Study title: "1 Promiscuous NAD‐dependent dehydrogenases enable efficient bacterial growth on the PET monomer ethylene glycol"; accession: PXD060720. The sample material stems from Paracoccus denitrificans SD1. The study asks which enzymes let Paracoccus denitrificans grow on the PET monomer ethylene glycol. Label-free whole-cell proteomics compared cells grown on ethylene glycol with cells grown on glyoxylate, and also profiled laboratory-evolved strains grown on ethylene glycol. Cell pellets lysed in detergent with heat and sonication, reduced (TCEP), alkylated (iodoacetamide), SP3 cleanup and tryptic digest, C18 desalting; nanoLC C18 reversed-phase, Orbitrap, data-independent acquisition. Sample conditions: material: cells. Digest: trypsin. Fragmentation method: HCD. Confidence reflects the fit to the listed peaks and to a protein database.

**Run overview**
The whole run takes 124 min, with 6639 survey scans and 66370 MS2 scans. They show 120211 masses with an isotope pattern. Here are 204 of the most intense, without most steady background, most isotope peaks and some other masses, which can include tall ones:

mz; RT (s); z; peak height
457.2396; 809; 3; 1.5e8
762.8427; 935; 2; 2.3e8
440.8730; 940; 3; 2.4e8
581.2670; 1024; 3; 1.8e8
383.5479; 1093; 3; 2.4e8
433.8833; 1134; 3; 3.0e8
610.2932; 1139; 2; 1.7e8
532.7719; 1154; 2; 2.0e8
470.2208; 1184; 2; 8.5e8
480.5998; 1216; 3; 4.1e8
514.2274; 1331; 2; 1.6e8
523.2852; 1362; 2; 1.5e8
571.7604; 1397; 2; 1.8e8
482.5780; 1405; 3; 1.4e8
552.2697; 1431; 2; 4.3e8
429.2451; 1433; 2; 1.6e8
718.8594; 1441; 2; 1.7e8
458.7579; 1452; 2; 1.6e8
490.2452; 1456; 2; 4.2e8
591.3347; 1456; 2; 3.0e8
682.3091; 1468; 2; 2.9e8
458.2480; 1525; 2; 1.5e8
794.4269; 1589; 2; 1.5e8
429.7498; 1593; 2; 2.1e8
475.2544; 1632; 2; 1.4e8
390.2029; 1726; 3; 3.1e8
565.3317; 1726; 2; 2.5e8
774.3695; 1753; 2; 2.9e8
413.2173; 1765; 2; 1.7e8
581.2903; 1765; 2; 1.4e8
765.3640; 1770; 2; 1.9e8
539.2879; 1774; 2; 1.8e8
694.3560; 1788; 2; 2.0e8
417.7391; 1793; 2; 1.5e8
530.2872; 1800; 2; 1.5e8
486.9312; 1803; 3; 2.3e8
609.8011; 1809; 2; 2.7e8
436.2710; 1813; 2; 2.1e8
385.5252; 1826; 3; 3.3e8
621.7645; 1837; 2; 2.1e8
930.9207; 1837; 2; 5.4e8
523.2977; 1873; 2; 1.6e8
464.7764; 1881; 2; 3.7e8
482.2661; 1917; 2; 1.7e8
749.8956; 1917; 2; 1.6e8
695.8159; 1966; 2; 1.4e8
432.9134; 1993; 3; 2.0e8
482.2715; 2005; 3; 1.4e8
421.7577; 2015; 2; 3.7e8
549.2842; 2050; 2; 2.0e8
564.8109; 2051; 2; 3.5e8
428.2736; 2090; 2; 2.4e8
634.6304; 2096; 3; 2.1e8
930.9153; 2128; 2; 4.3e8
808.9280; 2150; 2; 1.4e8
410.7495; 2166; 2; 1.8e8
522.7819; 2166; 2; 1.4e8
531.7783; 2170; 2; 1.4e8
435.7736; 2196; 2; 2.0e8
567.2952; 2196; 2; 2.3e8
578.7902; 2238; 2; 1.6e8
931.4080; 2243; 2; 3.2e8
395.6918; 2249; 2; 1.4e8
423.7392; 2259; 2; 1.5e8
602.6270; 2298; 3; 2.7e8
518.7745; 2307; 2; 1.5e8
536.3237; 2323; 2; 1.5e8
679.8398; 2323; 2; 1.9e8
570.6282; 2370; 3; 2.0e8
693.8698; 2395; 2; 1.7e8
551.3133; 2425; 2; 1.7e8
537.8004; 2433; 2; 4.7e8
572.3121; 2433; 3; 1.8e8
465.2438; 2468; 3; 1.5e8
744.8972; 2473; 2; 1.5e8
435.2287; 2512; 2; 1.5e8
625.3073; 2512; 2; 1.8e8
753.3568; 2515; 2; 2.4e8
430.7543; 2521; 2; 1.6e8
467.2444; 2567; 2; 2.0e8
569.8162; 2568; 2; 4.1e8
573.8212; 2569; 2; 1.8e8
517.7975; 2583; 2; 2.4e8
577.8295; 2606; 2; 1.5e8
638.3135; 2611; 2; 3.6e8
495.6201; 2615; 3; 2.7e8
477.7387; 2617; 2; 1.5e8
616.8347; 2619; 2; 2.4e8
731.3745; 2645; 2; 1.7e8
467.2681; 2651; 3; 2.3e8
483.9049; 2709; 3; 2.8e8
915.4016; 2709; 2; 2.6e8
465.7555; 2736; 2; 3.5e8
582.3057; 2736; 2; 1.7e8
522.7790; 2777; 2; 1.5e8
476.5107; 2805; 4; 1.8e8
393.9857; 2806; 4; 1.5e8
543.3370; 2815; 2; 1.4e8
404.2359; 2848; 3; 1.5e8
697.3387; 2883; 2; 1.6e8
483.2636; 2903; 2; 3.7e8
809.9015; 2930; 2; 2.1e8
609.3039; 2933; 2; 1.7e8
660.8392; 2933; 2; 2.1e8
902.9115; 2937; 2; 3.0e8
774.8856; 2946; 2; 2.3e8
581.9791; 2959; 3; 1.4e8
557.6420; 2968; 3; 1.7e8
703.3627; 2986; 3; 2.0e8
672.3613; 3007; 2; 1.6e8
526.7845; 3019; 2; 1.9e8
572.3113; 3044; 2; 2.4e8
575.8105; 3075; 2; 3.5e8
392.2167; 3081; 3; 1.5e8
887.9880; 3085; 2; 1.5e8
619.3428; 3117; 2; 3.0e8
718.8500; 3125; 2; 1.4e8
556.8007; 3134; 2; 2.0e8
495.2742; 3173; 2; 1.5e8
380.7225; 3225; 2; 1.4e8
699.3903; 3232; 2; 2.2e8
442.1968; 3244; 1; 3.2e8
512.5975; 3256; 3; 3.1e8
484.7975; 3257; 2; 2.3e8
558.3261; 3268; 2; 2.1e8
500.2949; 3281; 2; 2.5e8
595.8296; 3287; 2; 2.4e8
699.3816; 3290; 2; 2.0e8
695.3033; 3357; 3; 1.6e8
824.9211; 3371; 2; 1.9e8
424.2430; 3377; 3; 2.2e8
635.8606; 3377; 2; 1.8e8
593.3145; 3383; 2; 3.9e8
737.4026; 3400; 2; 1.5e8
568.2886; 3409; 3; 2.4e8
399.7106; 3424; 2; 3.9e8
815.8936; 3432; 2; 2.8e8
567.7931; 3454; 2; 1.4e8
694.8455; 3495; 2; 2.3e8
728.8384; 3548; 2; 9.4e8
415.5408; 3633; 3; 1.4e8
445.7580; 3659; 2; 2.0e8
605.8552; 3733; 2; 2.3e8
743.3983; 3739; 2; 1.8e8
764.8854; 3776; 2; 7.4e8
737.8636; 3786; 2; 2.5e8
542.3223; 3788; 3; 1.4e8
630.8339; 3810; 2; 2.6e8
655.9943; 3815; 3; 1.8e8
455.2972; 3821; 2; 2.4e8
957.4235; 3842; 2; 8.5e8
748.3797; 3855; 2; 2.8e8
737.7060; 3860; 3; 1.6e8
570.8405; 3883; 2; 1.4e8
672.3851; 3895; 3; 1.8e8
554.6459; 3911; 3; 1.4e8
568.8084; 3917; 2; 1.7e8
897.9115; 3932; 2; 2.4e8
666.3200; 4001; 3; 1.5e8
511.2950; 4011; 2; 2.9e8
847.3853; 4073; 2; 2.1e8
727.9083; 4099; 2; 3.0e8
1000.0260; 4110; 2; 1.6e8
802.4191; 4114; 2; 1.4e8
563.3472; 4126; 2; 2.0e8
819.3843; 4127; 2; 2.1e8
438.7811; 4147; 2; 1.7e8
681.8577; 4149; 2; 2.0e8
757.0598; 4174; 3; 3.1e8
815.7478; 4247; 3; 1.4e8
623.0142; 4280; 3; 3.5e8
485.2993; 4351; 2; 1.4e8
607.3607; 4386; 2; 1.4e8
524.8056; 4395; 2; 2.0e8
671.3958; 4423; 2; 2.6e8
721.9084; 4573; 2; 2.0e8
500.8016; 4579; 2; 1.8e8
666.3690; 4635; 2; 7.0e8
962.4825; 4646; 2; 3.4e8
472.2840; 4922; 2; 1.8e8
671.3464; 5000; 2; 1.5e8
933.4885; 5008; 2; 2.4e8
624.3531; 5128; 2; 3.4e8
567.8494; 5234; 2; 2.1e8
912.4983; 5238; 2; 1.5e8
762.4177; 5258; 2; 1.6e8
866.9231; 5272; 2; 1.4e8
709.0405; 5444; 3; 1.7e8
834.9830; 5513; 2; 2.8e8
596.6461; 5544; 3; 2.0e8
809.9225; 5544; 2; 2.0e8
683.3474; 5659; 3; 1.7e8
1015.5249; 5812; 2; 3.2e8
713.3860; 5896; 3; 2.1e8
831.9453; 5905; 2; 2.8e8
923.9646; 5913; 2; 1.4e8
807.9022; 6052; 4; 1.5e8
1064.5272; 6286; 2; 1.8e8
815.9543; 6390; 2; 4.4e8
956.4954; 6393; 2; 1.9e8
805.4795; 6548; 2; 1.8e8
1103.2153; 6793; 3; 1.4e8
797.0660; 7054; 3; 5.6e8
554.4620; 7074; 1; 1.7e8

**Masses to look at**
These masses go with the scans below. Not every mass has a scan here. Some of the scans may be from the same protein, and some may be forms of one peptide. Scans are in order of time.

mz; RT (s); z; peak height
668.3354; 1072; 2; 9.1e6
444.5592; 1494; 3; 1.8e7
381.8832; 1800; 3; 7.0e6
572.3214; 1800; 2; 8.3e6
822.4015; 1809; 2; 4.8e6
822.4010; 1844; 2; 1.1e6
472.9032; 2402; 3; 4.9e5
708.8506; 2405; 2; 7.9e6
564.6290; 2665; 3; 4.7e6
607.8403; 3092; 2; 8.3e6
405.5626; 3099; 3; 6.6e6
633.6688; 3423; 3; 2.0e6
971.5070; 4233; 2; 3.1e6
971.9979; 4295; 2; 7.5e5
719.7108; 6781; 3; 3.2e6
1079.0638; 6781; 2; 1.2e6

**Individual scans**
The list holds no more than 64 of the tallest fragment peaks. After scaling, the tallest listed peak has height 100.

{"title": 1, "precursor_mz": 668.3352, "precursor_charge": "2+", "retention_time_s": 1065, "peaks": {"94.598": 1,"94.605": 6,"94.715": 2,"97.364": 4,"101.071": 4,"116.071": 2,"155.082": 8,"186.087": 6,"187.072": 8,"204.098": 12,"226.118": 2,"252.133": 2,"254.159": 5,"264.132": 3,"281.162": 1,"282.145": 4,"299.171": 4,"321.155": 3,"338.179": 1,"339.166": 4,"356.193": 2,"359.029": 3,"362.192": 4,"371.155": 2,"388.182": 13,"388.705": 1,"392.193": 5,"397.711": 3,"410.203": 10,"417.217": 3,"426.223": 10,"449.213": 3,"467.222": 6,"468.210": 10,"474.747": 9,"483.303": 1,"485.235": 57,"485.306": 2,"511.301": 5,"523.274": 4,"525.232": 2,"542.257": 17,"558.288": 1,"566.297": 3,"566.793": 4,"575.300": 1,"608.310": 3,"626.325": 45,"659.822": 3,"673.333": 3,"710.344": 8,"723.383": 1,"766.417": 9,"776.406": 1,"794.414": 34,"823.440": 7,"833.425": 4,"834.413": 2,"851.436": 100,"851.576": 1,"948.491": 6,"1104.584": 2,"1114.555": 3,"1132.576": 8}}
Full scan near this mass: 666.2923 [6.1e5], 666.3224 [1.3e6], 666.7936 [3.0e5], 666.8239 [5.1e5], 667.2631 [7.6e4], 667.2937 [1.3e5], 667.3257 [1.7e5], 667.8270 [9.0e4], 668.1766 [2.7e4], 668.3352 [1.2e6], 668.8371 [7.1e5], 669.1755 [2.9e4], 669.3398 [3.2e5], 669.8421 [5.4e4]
Peak labels: [(851.436, "b9"), (485.235, "y5"), (626.325, "b6"), (794.414, "b8"), (542.257, "y6"), (388.182, "y4"), (204.098, "y2"), (410.203, "PPSQ internal"), (426.223, "b9(2+)"), (468.210, "y5-NH3"), (474.747, "b10(2+)"), (766.417, "a8"), (155.082, "GP internal"), (1132.576, "b12"), (710.344, "y8"), (187.072, "y2-NH3"), (823.440, "a9"), (467.222, "y5-H2O"), (948.491, "b10"), (186.087, "y2-H2O"), (511.301, "b5"), (254.159, "b2"), (362.192, "b7(2+)"), (833.425, "b9-H2O"), (339.166, "GPPS internal"), (101.071, "Imm-Q"), (282.145, "PPS internal"), (523.274, "b11(2+)"), (566.793, "b12(2+)"), (608.310, "b6-H2O"), (397.711, "b8(2+)"), (417.217, "b9-H2O(2+)"), (264.132, "PPS-H2O internal"), (659.822, "precursor-NH3(2+)"), (1114.555, "b12-H2O"), (252.133, "GPP internal"), (1104.584, "a12"), (226.118, "PAG internal"), (371.155, "y4-NH3"), (834.413, "b9-NH3"), (525.232, "y6-NH3"), (776.406, "b8-H2O"), (723.383, "b7"), (483.303, "a5"), (388.705, "b8-H2O(2+)")]
ID: RPASVDPAGPPSQG [near certain]

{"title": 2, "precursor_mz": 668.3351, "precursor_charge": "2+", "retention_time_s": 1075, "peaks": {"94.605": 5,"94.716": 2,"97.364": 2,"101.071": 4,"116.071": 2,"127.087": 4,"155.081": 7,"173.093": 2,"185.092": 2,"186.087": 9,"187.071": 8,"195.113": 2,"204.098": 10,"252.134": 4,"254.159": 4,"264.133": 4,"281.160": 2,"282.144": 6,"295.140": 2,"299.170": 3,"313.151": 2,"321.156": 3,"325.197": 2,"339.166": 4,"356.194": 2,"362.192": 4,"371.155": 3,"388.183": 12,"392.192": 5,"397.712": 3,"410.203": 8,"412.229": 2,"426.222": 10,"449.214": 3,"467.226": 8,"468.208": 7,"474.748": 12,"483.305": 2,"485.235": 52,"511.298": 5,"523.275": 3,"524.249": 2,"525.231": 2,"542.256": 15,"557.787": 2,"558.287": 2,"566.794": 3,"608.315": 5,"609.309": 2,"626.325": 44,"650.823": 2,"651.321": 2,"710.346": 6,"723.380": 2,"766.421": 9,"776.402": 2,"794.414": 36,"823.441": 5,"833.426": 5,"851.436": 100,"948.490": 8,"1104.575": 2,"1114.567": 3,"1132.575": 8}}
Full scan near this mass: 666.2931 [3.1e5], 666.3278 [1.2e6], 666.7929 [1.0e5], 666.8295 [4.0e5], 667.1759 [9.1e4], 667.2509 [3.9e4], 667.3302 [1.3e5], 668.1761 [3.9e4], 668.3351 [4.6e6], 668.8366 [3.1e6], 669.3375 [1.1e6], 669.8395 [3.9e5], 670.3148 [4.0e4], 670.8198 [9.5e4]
Same precursor as scan 1 and at about the same time. Shared peaks include scan 1's b11(2+), b12, b12(2+), y2, y4, y5, y6 and y8.
Peak labels: [(851.436, "b9"), (485.235, "y5"), (626.325, "b6"), (794.414, "b8"), (542.256, "y6"), (388.183, "y4"), (474.748, "b10(2+)"), (426.222, "b9(2+)"), (204.098, "y2"), (766.421, "a8"), (186.087, "y2-H2O"), (467.226, "y5-H2O"), (187.071, "y2-NH3"), (410.203, "PPSQ internal"), (948.490, "b10"), (1132.575, "b12"), (468.208, "y5-NH3"), (155.081, "GP internal"), (710.346, "y8"), (282.144, "PPS internal"), (823.441, "a9"), (511.298, "b5"), (833.426, "b9-H2O"), (608.315, "b6-H2O"), (127.087, "GP-CO internal"), (362.192, "b7(2+)"), (264.133, "PPS-H2O internal"), (339.166, "GPPS internal"), (254.159, "b2"), (252.134, "GPP internal"), (101.071, "Imm-Q"), (371.155, "y4-NH3"), (1114.567, "b12-H2O"), (397.712, "b8(2+)"), (523.275, "b11(2+)"), (566.794, "b12(2+)"), (313.151, "PSQ internal"), (1104.575, "a12"), (723.380, "b7"), (558.287, "b12-H2O(2+) M+1"), (525.231, "y6-NH3"), (195.113, "PP internal"), (412.229, "b4"), (483.305, "a5"), (776.402, "b8-H2O"), (524.249, "y6-H2O"), (557.787, "b12-H2O(2+)"), (325.197, "b3"), (185.092, "PS internal"), (295.140, "PSQ-H2O internal")]
ID: RPASVDPAGPPSQG [near certain]

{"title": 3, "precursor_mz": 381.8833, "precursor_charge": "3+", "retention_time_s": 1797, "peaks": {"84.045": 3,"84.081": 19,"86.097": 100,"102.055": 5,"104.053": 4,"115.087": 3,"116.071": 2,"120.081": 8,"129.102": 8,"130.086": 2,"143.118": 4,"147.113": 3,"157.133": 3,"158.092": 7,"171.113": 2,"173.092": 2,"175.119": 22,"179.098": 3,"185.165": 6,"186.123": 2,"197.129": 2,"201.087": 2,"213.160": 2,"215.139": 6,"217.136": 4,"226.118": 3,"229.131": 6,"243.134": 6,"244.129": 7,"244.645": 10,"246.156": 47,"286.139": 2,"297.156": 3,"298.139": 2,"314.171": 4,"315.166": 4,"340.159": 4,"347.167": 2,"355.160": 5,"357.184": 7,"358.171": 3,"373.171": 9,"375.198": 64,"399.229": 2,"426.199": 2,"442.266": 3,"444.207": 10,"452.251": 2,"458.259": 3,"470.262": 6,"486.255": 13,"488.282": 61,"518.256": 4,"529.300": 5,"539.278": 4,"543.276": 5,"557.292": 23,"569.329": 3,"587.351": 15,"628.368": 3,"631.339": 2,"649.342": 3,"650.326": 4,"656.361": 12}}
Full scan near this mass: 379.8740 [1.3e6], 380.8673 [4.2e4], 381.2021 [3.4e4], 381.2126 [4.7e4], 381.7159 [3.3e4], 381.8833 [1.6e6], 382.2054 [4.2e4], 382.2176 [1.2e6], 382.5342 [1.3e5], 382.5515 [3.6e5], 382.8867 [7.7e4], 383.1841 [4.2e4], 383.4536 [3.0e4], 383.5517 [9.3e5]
Peak labels: [(86.097, "Imm-L/I"), (375.198, "y3"), (488.282, "y4"), (246.156, "y2"), (557.292, "b5"), (175.119, "y1"), (84.081, "Imm-K-NH3"), (587.351, "y5"), (486.255, "b4"), (656.361, "b6"), (244.645, "y4(2+)"), (373.171, "b3"), (357.184, "y3-H2O"), (158.092, "y1-NH3"), (244.129, "b2"), (185.165, "VI-CO internal"), (215.139, "EI-CO internal"), (243.134, "EI internal"), (229.131, "y2-NH3"), (355.160, "b3-H2O"), (529.300, "a5"), (102.055, "Imm-E"), (314.171, "EIA internal"), (143.118, "AV-CO internal"), (539.278, "b5-H2O"), (358.171, "y3-NH3"), (226.118, "b2-H2O"), (179.098, "y3-H2O(2+)"), (442.266, "KEIA internal"), (458.259, "a4"), (84.045, "Imm-E-H2O"), (628.368, "a6"), (171.113, "AV internal"), (213.160, "VI internal"), (173.092, "EA-CO internal"), (201.087, "EA internal")]
ID: DKEIAVIEAR [near certain]

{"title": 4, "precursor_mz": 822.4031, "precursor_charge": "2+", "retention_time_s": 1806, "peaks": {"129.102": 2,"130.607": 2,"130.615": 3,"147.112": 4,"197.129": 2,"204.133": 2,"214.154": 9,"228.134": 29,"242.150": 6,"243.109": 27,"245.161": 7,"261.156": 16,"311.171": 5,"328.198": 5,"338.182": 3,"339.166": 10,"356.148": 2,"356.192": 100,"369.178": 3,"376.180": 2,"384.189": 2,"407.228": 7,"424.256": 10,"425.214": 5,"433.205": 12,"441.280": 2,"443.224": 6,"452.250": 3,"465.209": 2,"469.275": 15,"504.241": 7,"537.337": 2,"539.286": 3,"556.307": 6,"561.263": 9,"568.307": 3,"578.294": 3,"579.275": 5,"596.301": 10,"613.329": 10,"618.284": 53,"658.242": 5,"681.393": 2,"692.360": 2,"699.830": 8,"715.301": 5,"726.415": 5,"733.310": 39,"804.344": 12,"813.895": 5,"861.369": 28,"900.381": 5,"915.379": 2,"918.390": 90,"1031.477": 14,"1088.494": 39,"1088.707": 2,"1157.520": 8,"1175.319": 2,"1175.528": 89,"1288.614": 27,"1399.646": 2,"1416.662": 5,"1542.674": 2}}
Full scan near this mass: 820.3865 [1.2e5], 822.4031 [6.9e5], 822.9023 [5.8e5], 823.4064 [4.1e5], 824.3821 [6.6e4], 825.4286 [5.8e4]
Peak labels: [(356.192, "b3"), (918.390, "y12"), (1175.528, "y15"), (618.284, "y8"), (733.310, "y9"), (1088.494, "y14"), (228.134, "b2"), (861.369, "y11"), (243.109, "NQ internal"), (1288.614, "y16"), (261.156, "y3"), (469.275, "b4"), (1031.477, "y13"), (433.205, "y5"), (804.344, "y10"), (339.166, "b3-NH3"), (613.329, "b6"), (596.301, "b6-NH3"), (214.154, "QI-CO internal"), (561.263, "y7"), (699.830, "y17-H2O(2+)"), (1157.520, "y15-H2O"), (504.241, "y6"), (443.224, "NQIS internal"), (242.150, "QI internal"), (556.307, "b5"), (726.415, "b7"), (715.301, "y9-H2O"), (813.895, "precursor-NH3(2+)"), (1416.662, "y17"), (900.381, "y12-H2O"), (328.198, "a3"), (147.112, "y1"), (452.250, "b4-NH3"), (338.182, "b3-H2O"), (539.286, "b5-NH3"), (129.102, "y1-H2O"), (441.280, "a4"), (204.133, "y2"), (1399.646, "y17-NH3"), (376.180, "y4")]
ID: INQISGLGGAN[Deamidated]GGAGDGGK [near certain]

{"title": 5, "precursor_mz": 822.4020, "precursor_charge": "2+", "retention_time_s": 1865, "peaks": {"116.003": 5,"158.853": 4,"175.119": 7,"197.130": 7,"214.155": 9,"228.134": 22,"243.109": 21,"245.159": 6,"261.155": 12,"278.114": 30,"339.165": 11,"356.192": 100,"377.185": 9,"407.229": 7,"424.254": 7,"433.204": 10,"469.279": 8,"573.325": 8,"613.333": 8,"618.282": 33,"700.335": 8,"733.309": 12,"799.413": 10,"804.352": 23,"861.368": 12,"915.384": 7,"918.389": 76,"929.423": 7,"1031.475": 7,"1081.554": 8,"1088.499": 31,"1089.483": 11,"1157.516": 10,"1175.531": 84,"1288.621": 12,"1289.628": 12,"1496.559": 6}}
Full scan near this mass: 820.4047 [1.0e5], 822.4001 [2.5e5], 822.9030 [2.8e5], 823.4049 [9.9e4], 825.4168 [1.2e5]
The same precursor as scan 4. The peaks in common include scan 4's y9, y10, y11, y12, y13, y14, y15 and y16.
Peak labels: [(356.192, "b3"), (1175.531, "y15"), (918.389, "y12"), (618.282, "y8"), (1088.499, "y14"), (804.352, "y10"), (228.134, "b2"), (243.109, "NQ internal"), (1289.628, "y16 M+1"), (861.368, "y11"), (1288.621, "y16"), (261.155, "y3"), (733.309, "y9"), (339.165, "b3-NH3"), (1157.516, "y15-H2O"), (433.204, "y5"), (700.335, "y17-NH3(2+)"), (613.333, "b6"), (469.279, "b4"), (1031.475, "y13")]
ID: INQISGLGGAN[Deamidated]GGAGDGGK [near certain]

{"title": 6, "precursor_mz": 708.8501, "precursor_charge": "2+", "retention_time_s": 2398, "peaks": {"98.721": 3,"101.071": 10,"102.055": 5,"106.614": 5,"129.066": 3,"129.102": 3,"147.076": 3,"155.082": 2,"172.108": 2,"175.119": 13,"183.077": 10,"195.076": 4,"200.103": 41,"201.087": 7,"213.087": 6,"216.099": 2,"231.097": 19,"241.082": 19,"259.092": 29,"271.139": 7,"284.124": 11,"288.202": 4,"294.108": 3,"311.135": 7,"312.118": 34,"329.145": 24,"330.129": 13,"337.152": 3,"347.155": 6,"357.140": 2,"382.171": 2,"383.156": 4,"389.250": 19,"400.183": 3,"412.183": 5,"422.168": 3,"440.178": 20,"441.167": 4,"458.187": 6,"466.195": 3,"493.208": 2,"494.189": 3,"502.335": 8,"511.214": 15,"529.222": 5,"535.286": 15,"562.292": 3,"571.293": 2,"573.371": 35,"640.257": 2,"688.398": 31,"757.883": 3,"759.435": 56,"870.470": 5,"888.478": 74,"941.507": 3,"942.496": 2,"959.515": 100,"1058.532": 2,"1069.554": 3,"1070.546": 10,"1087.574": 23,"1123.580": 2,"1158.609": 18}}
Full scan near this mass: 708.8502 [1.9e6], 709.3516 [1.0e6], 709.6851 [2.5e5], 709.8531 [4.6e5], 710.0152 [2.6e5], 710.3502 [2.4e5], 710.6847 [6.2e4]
Peak labels: [(959.515, "y9"), (888.478, "y8"), (759.435, "y7"), (200.103, "AQ internal"), (573.371, "y5"), (312.118, "b3-H2O"), (688.398, "y6"), (259.092, "b2"), (329.145, "EAQ internal"), (1087.574, "y10"), (440.178, "b4-H2O"), (231.097, "a2"), (241.082, "b2-H2O"), (389.250, "y3"), (1158.609, "y11"), (535.286, "y10-H2O(2+)"), (511.214, "b5-H2O"), (330.129, "b3"), (175.119, "y1"), (1070.546, "y10-NH3"), (183.077, "EA-H2O internal"), (101.071, "Imm-Q"), (502.335, "y4"), (271.139, "AQA internal"), (201.087, "EA internal"), (311.135, "EAQ-H2O internal"), (458.187, "b4"), (102.055, "a1"), (870.470, "y8-H2O"), (529.222, "b5"), (288.202, "y2"), (400.183, "EAQA internal"), (941.507, "y9-H2O"), (1069.554, "y10-H2O"), (172.108, "AQ-CO internal"), (640.257, "b6-H2O"), (571.293, "y11-NH3(2+)"), (942.496, "y9-NH3")]
ID: EEAQAEADALTIR [near certain]

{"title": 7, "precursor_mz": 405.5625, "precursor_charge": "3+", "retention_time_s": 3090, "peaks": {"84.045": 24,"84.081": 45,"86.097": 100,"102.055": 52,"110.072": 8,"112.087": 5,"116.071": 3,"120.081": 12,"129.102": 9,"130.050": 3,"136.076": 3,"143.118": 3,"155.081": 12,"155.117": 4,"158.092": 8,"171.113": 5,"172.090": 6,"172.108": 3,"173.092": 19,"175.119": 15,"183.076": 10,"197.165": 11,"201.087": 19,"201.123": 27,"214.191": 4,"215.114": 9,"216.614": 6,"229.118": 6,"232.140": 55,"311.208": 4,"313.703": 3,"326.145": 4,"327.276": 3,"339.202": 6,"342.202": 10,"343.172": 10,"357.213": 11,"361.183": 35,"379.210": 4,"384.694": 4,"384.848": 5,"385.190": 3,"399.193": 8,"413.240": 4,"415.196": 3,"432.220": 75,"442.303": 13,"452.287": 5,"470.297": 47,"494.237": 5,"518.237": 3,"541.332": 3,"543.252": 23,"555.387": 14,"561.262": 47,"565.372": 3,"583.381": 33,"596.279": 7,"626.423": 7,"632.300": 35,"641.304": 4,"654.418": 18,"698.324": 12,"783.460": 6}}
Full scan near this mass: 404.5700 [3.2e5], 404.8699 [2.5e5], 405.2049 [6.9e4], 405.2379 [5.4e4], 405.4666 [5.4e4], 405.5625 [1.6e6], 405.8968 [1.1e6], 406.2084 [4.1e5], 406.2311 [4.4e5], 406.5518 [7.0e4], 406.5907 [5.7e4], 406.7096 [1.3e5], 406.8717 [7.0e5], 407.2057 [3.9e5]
Peak labels: [(86.097, "Imm-L/I"), (432.220, "y4"), (232.140, "y2"), (102.055, "Imm-E"), (561.262, "y5"), (470.297, "b4"), (84.081, "Imm-K-NH3"), (632.300, "y6"), (361.183, "y3"), (583.381, "b5"), (201.123, "LD-CO internal"), (84.045, "Imm-E-H2O"), (543.252, "y5-H2O"), (201.087, "AE internal"), (173.092, "AE-CO internal"), (654.418, "b6"), (175.119, "y1"), (555.387, "a5"), (442.303, "a4"), (357.213, "b3"), (342.202, "LDL internal"), (343.172, "y3-H2O"), (183.076, "AE-H2O internal"), (215.114, "y2-NH3"), (158.092, "y1-NH3"), (626.423, "a6"), (229.118, "LD internal"), (339.202, "b3-H2O"), (783.460, "b7"), (172.090, "y3-H2O(2+)"), (216.614, "y4(2+)"), (112.087, "Imm-R-NH3"), (452.287, "b4-H2O"), (214.191, "a2"), (413.240, "DLLA internal"), (415.196, "y4-NH3"), (565.372, "b5-H2O")]
ID: KLDLLAEAEGR [near certain]

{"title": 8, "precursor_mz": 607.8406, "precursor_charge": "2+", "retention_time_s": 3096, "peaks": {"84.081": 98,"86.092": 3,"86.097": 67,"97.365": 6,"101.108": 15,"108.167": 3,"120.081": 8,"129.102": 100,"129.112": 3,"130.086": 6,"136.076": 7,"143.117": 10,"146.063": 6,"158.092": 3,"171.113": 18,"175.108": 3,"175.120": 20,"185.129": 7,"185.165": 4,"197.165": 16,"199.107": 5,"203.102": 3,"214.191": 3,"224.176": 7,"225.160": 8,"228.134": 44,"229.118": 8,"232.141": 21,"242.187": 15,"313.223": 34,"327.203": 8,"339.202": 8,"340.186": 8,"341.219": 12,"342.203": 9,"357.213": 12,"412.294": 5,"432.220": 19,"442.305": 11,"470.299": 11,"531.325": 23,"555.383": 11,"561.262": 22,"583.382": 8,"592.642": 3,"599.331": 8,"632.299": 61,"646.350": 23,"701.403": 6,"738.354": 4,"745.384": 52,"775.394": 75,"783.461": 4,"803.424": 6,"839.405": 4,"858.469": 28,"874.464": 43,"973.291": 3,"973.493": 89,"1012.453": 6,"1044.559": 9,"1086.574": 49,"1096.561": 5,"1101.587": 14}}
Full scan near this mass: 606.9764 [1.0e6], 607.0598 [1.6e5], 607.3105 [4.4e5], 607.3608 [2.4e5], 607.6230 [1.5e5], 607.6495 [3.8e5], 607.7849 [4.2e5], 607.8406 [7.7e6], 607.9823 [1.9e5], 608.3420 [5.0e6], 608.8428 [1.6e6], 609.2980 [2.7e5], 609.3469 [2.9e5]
Same neutral mass as scan 7, in a different charge state and at about the same time. Shared peaks include that scan's b4, b5, b7, y1, y2, y4, y5 and y6.
Peak labels: [(84.081, "Imm-K-NH3"), (973.493, "y9"), (86.097, "Imm-L/I"), (632.299, "y6"), (745.384, "y7"), (1086.574, "y10"), (858.469, "y8"), (561.262, "y5"), (232.141, "y2"), (175.120, "y1"), (432.220, "y4"), (242.187, "b2"), (101.108, "a1"), (357.213, "b3"), (555.383, "a5"), (442.305, "a4"), (470.299, "b4"), (342.203, "LDL internal"), (599.331, "precursor-NH3(2+)"), (340.186, "b3-NH3"), (583.382, "b5"), (229.118, "LD internal"), (225.160, "b2-NH3"), (339.202, "b3-H2O"), (224.176, "b2-H2O"), (185.129, "LA internal"), (783.461, "b7"), (214.191, "a2"), (129.112, "Imm-R"), (158.092, "y1-NH3")]
ID: KLDLLAEAEGR [near certain]
Apparently also in the isolation window: LGGLVEDGSLVR [z=2] - b2 171.113, b3 228.134, b4 341.219, y5 531.325, y6 646.350, y7 775.394, y8 874.464, y11 1101.587

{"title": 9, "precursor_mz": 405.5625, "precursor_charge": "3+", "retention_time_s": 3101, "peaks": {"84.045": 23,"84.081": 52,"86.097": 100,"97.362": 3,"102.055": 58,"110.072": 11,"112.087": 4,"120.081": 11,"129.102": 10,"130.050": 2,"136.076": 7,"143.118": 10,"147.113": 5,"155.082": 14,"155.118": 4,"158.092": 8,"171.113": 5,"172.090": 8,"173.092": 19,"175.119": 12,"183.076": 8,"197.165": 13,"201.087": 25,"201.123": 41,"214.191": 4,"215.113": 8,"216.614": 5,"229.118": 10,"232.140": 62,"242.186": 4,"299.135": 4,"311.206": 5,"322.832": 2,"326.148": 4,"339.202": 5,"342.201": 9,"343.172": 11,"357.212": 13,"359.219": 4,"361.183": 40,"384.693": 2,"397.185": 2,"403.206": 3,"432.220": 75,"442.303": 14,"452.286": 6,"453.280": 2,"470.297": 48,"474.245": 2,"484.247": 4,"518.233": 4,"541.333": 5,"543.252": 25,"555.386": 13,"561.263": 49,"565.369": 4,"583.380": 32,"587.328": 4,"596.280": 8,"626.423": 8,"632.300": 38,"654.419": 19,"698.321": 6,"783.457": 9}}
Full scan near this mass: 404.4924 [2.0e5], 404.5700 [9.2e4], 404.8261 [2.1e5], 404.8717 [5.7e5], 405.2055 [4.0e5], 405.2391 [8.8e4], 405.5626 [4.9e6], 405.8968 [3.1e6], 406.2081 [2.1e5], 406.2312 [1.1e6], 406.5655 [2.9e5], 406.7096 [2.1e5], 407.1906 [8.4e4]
The same precursor as scan 7 and at about the same time. Recurring here: that scan's b7, y1, y2, y3, y4, y4(2+), y5 and y6.
Peak labels: [(86.097, "Imm-L/I"), (432.220, "y4"), (232.140, "y2"), (102.055, "Imm-E"), (84.081, "Imm-K-NH3"), (561.263, "y5"), (470.297, "b4"), (201.123, "LD-CO internal"), (361.183, "y3"), (632.300, "y6"), (583.380, "b5"), (543.252, "y5-H2O"), (201.087, "AE internal"), (84.045, "Imm-E-H2O"), (173.092, "AE-CO internal"), (654.419, "b6"), (442.303, "a4"), (555.386, "a5"), (357.212, "b3"), (175.119, "y1"), (343.172, "y3-H2O"), (229.118, "LD internal"), (342.201, "LDL internal"), (783.457, "b7"), (183.076, "AE-H2O internal"), (172.090, "y3-H2O(2+)"), (158.092, "y1-NH3"), (215.113, "y2-NH3"), (626.423, "a6"), (452.286, "b4-H2O"), (216.614, "y4(2+)"), (339.202, "b3-H2O"), (214.191, "a2"), (112.087, "Imm-R-NH3"), (565.369, "b5-H2O"), (242.186, "b2")]
ID: KLDLLAEAEGR [near certain]

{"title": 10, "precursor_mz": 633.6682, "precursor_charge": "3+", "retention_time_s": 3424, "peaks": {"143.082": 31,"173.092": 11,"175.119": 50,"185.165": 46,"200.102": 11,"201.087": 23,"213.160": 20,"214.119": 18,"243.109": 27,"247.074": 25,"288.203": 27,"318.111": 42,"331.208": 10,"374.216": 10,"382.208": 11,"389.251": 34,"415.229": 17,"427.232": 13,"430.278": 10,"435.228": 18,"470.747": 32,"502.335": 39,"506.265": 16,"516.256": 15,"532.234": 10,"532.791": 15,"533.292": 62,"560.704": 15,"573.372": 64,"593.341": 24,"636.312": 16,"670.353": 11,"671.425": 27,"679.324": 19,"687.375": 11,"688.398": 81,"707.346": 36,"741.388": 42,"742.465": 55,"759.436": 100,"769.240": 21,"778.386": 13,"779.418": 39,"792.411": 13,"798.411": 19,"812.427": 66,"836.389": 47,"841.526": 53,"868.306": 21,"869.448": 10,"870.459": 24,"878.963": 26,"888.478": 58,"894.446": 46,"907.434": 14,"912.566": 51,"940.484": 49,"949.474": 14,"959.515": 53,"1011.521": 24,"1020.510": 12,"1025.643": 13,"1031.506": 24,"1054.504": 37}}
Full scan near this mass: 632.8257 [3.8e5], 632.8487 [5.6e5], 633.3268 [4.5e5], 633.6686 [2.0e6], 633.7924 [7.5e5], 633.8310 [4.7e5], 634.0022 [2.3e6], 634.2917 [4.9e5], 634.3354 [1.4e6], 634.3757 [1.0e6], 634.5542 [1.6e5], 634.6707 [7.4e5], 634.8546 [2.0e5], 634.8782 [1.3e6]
Against scan 6, the neutral mass is about 482.30 Da heavier. Shared peaks include that scan's y2, y3, y4, y5, y6, y7, y8 and y9. Moved by the same mass: that scan's b2 to 741.388 (b7 here), b3 to 812.427 (b8 here), b4 to 940.484 (b9 here), b5 to 1011.521 (b10 here).
Peak labels: [(759.436, "y7"), (688.398, "y6"), (812.427, "b8"), (573.372, "y5"), (888.478, "y8"), (959.515, "y9"), (175.119, "y1"), (940.484, "b9"), (741.388, "b7"), (502.335, "y4"), (389.251, "y3"), (470.747, "b9(2+)"), (143.082, "b2"), (288.203, "y2"), (878.963, "y16(2+)"), (1011.521, "b10"), (201.087, "EA internal"), (214.119, "b3"), (506.265, "b10(2+)"), (778.386, "y14-NH3(2+)"), (200.102, "AQ internal"), (173.092, "EA-CO internal")]
ID: AAALREEAQAEADALTIR [near certain]
Apparently also in the isolation window: MDALEAFDAQR [z=2] - b2 247.074, b3 318.111, y3 374.216, y5 636.312, y6 707.346, y7 836.389, y8 949.474, y9 1020.510

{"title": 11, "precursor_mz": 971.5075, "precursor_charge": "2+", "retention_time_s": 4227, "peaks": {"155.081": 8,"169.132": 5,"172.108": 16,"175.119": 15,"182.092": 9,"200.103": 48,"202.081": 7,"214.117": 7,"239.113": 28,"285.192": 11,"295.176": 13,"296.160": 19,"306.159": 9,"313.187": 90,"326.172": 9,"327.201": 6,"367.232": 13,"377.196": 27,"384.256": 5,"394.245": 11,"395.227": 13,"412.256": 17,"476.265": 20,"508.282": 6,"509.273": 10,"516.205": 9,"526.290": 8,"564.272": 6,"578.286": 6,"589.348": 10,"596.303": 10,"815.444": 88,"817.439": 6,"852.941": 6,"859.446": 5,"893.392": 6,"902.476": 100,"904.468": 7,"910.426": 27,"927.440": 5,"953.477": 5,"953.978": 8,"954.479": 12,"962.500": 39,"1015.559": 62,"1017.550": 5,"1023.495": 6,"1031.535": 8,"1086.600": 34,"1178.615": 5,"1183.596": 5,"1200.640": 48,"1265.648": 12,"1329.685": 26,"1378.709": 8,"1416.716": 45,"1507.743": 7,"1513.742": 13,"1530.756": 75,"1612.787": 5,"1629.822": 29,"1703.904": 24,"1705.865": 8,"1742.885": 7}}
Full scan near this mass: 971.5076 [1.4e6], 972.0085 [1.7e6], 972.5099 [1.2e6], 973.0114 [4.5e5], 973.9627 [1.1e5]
Peak labels: [(902.476, "y8"), (313.187, "b3"), (815.444, "y7"), (1530.756, "y14"), (1015.559, "y9"), (1200.640, "y11"), (200.103, "b2"), (1416.716, "y13"), (962.500, "precursor-H2O(2+)"), (1086.600, "y10"), (1629.822, "y15"), (910.426, "b9-NH3"), (377.196, "y3"), (1329.685, "y12"), (476.265, "y4"), (296.160, "b3-NH3"), (412.256, "b4"), (172.108, "a2"), (175.119, "y1"), (1513.742, "y14-NH3"), (395.227, "b4-NH3"), (295.176, "b3-H2O"), (394.245, "b4-H2O"), (285.192, "a3"), (596.303, "b6-NH3"), (509.273, "b5-NH3"), (589.348, "y5"), (306.159, "y2"), (182.092, "b2-H2O"), (214.117, "VN internal"), (202.081, "NS internal"), (508.282, "y9(2+)"), (327.201, "LVN internal"), (1612.787, "y15-NH3")]
ID: QALVNSENALSPEIVAMR [near certain]

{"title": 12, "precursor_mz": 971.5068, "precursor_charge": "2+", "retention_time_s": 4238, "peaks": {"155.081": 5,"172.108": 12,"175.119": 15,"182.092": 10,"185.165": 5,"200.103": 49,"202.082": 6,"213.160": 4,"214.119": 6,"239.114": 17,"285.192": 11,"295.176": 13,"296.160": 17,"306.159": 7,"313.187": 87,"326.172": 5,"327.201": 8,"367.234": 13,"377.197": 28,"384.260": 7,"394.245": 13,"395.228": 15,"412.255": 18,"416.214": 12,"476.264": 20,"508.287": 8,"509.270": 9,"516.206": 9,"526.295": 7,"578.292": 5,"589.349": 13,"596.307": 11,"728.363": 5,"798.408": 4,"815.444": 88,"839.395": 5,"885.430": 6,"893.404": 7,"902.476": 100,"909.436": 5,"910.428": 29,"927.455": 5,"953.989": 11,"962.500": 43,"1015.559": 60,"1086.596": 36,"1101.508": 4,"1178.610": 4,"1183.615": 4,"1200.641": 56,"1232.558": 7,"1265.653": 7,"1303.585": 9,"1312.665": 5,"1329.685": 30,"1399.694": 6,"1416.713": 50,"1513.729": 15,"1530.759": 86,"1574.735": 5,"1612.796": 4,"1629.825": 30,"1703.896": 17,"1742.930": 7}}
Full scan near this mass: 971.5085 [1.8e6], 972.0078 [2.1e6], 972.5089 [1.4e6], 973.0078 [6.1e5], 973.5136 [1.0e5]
The same precursor as scan 11 and at about the same time. Shared peaks include that scan's y9, y9(2+), y10, y11, y12, y13, y14 and y15.
Peak labels: [(902.476, "y8"), (815.444, "y7"), (313.187, "b3"), (1530.759, "y14"), (1015.559, "y9"), (1200.641, "y11"), (1416.713, "y13"), (200.103, "b2"), (962.500, "precursor-H2O(2+)"), (1086.596, "y10"), (1629.825, "y15"), (1329.685, "y12"), (910.428, "b9-NH3"), (377.197, "y3"), (476.264, "y4"), (412.255, "b4"), (296.160, "b3-NH3"), (175.119, "y1"), (1513.729, "y14-NH3"), (395.228, "b4-NH3"), (295.176, "b3-H2O"), (394.245, "b4-H2O"), (589.349, "y5"), (172.108, "a2"), (285.192, "a3"), (596.307, "b6-NH3"), (182.092, "b2-H2O"), (509.270, "b5-NH3"), (508.287, "y9(2+)"), (327.201, "LVN internal"), (306.159, "y2"), (526.295, "b5"), (384.260, "a4"), (214.119, "VN internal"), (202.082, "NS internal"), (1399.694, "y13-NH3"), (839.395, "b8-NH3"), (185.165, "LV-CO internal"), (1312.665, "y12-NH3"), (927.455, "b9"), (909.436, "b9-H2O"), (1183.615, "y11-NH3"), (213.160, "LV internal"), (1612.796, "y15-NH3")]
ID: QALVNSENALSPEIVAMR [near certain]
Apparently also in the isolation window: VGIVSALAMDTPETAAPGDK [z=2] - y4 416.214, y9 885.430, y11 1101.508, y13 1303.585, y16 1574.735

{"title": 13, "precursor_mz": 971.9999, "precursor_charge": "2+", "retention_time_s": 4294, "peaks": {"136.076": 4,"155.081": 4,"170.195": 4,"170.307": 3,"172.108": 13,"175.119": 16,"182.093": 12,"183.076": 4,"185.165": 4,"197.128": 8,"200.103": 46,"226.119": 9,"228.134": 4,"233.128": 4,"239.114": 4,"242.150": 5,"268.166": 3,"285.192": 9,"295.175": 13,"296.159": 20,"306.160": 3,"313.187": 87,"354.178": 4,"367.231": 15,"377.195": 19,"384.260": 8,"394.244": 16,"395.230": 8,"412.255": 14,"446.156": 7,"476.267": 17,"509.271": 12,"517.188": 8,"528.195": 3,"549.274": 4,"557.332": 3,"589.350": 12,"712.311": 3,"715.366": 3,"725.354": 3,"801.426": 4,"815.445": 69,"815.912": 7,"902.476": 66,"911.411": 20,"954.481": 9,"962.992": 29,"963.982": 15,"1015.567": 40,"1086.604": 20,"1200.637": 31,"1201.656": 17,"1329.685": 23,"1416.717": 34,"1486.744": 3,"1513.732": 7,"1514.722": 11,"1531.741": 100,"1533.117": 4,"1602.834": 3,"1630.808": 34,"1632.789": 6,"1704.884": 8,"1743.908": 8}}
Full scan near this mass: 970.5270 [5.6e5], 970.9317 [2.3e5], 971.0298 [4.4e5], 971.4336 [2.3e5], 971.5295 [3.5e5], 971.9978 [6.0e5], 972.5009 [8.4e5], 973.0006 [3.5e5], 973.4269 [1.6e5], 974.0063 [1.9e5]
Against scan 11, this peptide measures about 0.98 Da heavier. The peaks in common include scan 11's y5, y7, y8, y9, y10, y11, y12 and y13. Shifted by that mass: that scan's y14 to 1531.741, y15 to 1630.808.
Peak labels: [(1531.741, "y14"), (313.187, "b3"), (815.445, "y7"), (902.476, "y8"), (200.103, "b2"), (1015.567, "y9"), (1416.717, "y13"), (1630.808, "y15"), (1200.637, "y11"), (962.992, "precursor-H2O(2+)"), (1329.685, "y12"), (1086.604, "y10"), (296.159, "b3-NH3"), (911.411, "b9-NH3"), (377.195, "y3"), (476.267, "y4"), (394.244, "b4-H2O"), (175.119, "y1"), (412.255, "b4"), (295.175, "b3-H2O"), (172.108, "a2"), (589.350, "y5"), (509.271, "b5-H2O"), (182.093, "b2-H2O"), (1514.722, "y14-NH3"), (285.192, "a3"), (384.260, "a4"), (1743.908, "y16"), (395.230, "b4-NH3"), (446.156, "N[Deamidated]SEN internal"), (815.912, "y15(2+)"), (1513.732, "y14-H2O"), (183.076, "b2-NH3"), (306.160, "y2"), (725.354, "b7-H2O")]
ID: QALVN[Deamidated]SENALSPEIVAMR [near certain]

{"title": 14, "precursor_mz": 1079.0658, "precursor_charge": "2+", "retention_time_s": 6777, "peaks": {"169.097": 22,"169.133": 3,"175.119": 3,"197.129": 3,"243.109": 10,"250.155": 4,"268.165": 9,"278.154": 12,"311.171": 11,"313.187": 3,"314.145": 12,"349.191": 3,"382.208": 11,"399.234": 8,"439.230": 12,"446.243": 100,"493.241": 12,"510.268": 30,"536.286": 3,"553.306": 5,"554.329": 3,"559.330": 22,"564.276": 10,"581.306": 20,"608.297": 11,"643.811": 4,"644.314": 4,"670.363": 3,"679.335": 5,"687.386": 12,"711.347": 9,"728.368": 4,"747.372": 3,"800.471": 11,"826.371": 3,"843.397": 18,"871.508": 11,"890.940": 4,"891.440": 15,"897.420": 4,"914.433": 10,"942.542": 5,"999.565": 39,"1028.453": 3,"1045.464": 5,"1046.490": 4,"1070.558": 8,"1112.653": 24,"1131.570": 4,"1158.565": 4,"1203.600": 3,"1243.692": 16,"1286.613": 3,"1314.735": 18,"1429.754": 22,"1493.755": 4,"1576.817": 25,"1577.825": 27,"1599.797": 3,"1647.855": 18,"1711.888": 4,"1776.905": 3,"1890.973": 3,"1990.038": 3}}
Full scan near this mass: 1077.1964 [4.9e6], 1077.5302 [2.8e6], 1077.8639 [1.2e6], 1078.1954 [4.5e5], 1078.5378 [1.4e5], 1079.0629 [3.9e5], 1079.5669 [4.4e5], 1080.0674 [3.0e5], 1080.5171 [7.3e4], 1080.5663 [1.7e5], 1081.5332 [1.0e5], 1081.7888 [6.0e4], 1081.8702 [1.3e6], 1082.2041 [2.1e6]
Peak labels: [(446.243, "y4"), (999.565, "y10"), (510.268, "b5"), (1577.825, "y15 M+1"), (1576.817, "y15"), (1112.653, "y11"), (1429.754, "y14"), (559.330, "y5"), (169.097, "b2"), (581.306, "b6"), (1314.735, "y13"), (1647.855, "y16"), (843.397, "b8"), (1243.692, "y12"), (278.154, "y2"), (493.241, "b5-NH3"), (687.386, "y6"), (314.145, "NQA internal"), (439.230, "PVNQ internal"), (800.471, "y7"), (311.171, "PVN internal"), (382.208, "b4"), (871.508, "y8"), (914.433, "b9"), (243.109, "NQ internal"), (564.276, "b6-NH3"), (268.165, "b3"), (711.347, "b7-NH3"), (1070.558, "precursor-NH3(2+)"), (942.542, "y9"), (553.306, "a6"), (1045.464, "b10"), (728.368, "b7"), (1158.565, "b11"), (897.420, "b9-NH3"), (250.155, "b3-H2O"), (1711.888, "b17"), (197.129, "PV internal"), (1286.613, "b13"), (826.371, "b8-NH3"), (313.187, "ALQ internal"), (349.191, "y3"), (169.133, "PV-CO internal"), (1028.453, "b10-NH3"), (670.363, "y6-NH3")]
ID: APVNQAFDAMLGAALQLPAMK [near certain]

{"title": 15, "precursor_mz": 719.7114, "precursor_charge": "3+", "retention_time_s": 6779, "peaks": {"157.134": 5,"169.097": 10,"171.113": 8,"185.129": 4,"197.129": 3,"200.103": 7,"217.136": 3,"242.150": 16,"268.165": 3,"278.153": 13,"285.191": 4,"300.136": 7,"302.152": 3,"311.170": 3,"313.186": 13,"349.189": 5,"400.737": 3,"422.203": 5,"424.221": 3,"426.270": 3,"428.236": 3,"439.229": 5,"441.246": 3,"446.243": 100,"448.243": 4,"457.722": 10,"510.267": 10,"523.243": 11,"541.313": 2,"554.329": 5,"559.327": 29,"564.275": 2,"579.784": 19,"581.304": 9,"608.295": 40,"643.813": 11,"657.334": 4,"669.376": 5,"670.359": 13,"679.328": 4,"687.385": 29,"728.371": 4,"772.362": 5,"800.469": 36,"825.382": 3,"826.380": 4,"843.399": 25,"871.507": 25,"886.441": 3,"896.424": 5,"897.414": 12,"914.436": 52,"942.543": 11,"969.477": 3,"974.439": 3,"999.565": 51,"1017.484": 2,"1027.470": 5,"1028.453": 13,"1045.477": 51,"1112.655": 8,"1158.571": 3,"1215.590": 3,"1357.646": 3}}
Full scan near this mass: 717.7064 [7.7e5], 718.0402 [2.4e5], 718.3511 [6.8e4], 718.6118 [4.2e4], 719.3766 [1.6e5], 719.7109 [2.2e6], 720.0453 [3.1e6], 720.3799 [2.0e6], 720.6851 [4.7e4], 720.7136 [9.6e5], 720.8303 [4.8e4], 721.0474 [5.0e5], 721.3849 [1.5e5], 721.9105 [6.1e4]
Same neutral mass as scan 14, in a different charge state and at about the same time. The peaks in common include scan 14's y4, y5, y6, y7, y8, y9, y10 and y11.
Peak labels: [(446.243, "y4"), (914.436, "b9"), (999.565, "y10"), (1045.477, "b10"), (800.469, "y7"), (687.385, "y6"), (559.327, "y5"), (871.507, "y8"), (843.399, "b8"), (242.150, "LQ internal"), (313.186, "ALQ internal"), (278.153, "y2"), (670.359, "y6-NH3"), (1028.453, "b10-NH3"), (897.414, "b9-NH3"), (942.543, "y9"), (169.097, "b2"), (510.267, "b5"), (581.304, "b6"), (171.113, "LG internal"), (1112.655, "y11"), (200.103, "QA internal"), (300.136, "PAM internal"), (439.229, "PVNQ internal"), (896.424, "b9-H2O"), (157.134, "AL-CO internal"), (1027.470, "b10-H2O"), (349.189, "y3"), (185.129, "AL internal"), (728.371, "b7"), (657.334, "PVNQAF internal"), (826.380, "b8-NH3"), (426.270, "ALQL internal"), (197.129, "PV internal"), (1215.590, "b12"), (886.441, "a9"), (302.152, "MLG internal"), (268.165, "b3"), (400.737, "y7(2+)"), (825.382, "b8-H2O"), (311.170, "PVN internal"), (1357.646, "b14"), (1158.571, "b11"), (564.275, "b6-NH3"), (1017.484, "a10")]
ID: APVNQAFDAMLGAALQLPAMK [very likely]; alternatively PAVNQAFDAMLGAALQLPAMK [long shot]
The peaks leave doubt about the order of one residue pair.

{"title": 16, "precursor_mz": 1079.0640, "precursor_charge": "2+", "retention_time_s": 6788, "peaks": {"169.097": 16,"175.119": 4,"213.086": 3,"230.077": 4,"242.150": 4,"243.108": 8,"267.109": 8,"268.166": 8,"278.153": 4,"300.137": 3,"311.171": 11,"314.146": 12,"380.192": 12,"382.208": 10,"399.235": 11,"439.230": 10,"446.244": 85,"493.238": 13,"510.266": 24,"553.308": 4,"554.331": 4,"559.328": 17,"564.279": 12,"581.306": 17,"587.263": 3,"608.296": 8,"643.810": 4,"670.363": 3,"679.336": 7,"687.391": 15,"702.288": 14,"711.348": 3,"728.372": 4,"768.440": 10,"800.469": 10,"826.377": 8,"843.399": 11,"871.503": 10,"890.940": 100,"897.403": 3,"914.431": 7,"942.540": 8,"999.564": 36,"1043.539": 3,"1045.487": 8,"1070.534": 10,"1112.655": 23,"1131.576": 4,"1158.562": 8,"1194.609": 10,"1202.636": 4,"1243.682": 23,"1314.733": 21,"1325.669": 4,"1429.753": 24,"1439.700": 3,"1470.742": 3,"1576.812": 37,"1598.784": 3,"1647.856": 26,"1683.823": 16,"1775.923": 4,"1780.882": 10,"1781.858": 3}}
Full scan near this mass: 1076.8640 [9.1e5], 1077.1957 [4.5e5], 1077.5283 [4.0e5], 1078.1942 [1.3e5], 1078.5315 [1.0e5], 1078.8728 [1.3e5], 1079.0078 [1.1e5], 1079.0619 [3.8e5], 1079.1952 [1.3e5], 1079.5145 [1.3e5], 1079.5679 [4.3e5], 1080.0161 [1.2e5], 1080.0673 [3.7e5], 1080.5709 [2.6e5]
The same neutral mass as scan 15, at another charge and at about the same time. Recurring here: that scan's y4, y5, y6, y7, y8, y9, y10 and y11.
Peak labels: [(446.244, "y4"), (1576.812, "y15"), (999.564, "y10"), (1647.856, "y16"), (510.266, "b5"), (1429.753, "y14"), (1243.682, "y12"), (1112.655, "y11"), (1314.733, "y13"), (581.306, "b6"), (559.328, "y5"), (169.097, "b2"), (687.391, "y6"), (493.238, "b5-NH3"), (314.146, "NQA internal"), (564.279, "b6-NH3"), (311.171, "PVN internal"), (843.399, "b8"), (871.503, "y8"), (382.208, "b4"), (439.230, "PVNQ internal"), (800.469, "y7"), (1070.534, "precursor-NH3(2+)"), (1158.562, "b11"), (243.108, "NQ internal"), (942.540, "y9"), (268.166, "b3"), (826.377, "b8-NH3"), (1045.487, "b10"), (914.431, "b9"), (278.153, "y2"), (1775.923, "y17"), (728.372, "b7"), (242.150, "LQ internal"), (553.308, "a6"), (1470.742, "b15"), (711.348, "b7-NH3"), (1043.539, "y20(2+)"), (897.403, "b9-NH3"), (670.363, "y6-NH3"), (300.137, "PAM internal"), (1598.784, "b16")]
ID: APVNQAFDAMLGAALQLPAMK [near certain]
Apparently also in the isolation window: DGGFPPFNMDPVDFVALYR [z=2] - y1 175.119, b3 230.077, y6 768.440, y10 1194.609, y12 1439.700, y14 1683.823, y15 1780.882

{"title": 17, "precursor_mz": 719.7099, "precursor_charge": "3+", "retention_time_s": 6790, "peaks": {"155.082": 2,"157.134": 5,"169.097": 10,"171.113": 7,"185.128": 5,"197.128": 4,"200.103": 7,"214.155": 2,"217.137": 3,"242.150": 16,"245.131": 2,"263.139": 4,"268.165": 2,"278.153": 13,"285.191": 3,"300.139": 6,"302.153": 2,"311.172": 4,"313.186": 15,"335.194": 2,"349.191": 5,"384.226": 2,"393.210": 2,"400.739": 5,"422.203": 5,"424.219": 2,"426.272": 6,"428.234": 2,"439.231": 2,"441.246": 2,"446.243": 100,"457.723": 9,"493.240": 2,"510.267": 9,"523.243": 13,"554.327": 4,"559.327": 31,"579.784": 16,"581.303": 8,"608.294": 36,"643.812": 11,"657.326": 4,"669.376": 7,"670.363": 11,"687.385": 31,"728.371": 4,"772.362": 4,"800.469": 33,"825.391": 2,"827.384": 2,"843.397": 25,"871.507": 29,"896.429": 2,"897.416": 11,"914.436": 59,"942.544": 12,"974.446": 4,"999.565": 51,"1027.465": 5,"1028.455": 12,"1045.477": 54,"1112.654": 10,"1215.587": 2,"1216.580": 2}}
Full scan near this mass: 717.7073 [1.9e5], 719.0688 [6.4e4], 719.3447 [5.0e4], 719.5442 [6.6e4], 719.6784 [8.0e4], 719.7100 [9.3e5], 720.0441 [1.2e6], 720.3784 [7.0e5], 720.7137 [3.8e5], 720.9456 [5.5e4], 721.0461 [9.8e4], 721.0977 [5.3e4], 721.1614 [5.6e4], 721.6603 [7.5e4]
The same precursor as scan 15 and at about the same time. The peaks in common include that scan's y5, y6, y7, y7(2+), y8, y9, y10 and y11.
Peak labels: [(446.243, "y4"), (914.436, "b9"), (1045.477, "b10"), (999.565, "y10"), (800.469, "y7"), (559.327, "y5"), (687.385, "y6"), (871.507, "y8"), (843.397, "b8"), (242.150, "LQ internal"), (313.186, "ALQ internal"), (278.153, "y2"), (1028.455, "b10-NH3"), (942.544, "y9"), (897.416, "b9-NH3"), (670.363, "y6-NH3"), (1112.654, "y11"), (169.097, "b2"), (510.267, "b5"), (581.303, "b6"), (171.113, "LG internal"), (200.103, "QA internal"), (300.139, "PAM internal"), (426.272, "ALQL internal"), (349.191, "y3"), (157.134, "AL-CO internal"), (1027.465, "b10-H2O"), (400.739, "y7(2+)"), (185.128, "AL internal"), (197.128, "PV internal"), (311.172, "PVN internal"), (728.371, "b7"), (217.137, "ML-CO internal"), (439.231, "PVNQ internal"), (825.391, "b8-H2O"), (493.240, "b5-NH3"), (1216.580, "b12 M+1"), (302.153, "MLG internal"), (428.234, "y4-H2O"), (384.226, "AALQ internal"), (214.155, "LQ-CO internal"), (896.429, "b9-H2O"), (245.131, "ML internal"), (1215.587, "b12"), (268.165, "b3")]
ID: APVNQAFDAMLGAALQLPAMK [very likely]

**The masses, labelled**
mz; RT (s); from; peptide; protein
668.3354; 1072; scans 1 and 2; RPASVDPAGPPSQG; Band 7 protein (A1BB40)
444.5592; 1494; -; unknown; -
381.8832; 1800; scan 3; DKEIAVIEAR; Band 7 protein (A1BB40)
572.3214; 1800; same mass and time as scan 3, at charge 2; DKEIAVIEAR; Band 7 protein (A1BB40)
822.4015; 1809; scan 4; INQISGLGGAN[Deamidated]GGAGDGGK; Band 7 protein (A1BB40)
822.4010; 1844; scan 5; INQISGLGGAN[Deamidated]GGAGDGGK; Band 7 protein (A1BB40)
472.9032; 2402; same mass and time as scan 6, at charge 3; EEAQAEADALTIR; Band 7 protein (A1BB40)
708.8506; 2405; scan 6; EEAQAEADALTIR; Band 7 protein (A1BB40)
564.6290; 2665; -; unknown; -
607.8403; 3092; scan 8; KLDLLAEAEGR; Band 7 protein (A1BB40)
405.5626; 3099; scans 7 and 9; KLDLLAEAEGR; Band 7 protein (A1BB40)
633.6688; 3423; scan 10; AAALREEAQAEADALTIR; Band 7 protein (A1BB40)
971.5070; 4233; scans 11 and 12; QALVNSENALSPEIVAMR; Band 7 protein (A1BB40)
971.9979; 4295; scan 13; QALVN[Deamidated]SENALSPEIVAMR; Band 7 protein (A1BB40)
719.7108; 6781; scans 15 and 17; APVNQAFDAMLGAALQLPAMK; Band 7 protein (A1BB40)
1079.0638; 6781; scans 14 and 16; APVNQAFDAMLGAALQLPAMK; Band 7 protein (A1BB40)

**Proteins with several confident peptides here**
- Scans 1, 2, 3, 4, 5, 6, 7, 8, 9, 10, 11, 12, 13, 14, 15, 16 and 17: 8 peptides of Band 7 protein (Pden_4673, A1BB40). These scans cover residues 361-370, 395-412, 417-445, 473-512 and 547-560 of its 560 residues.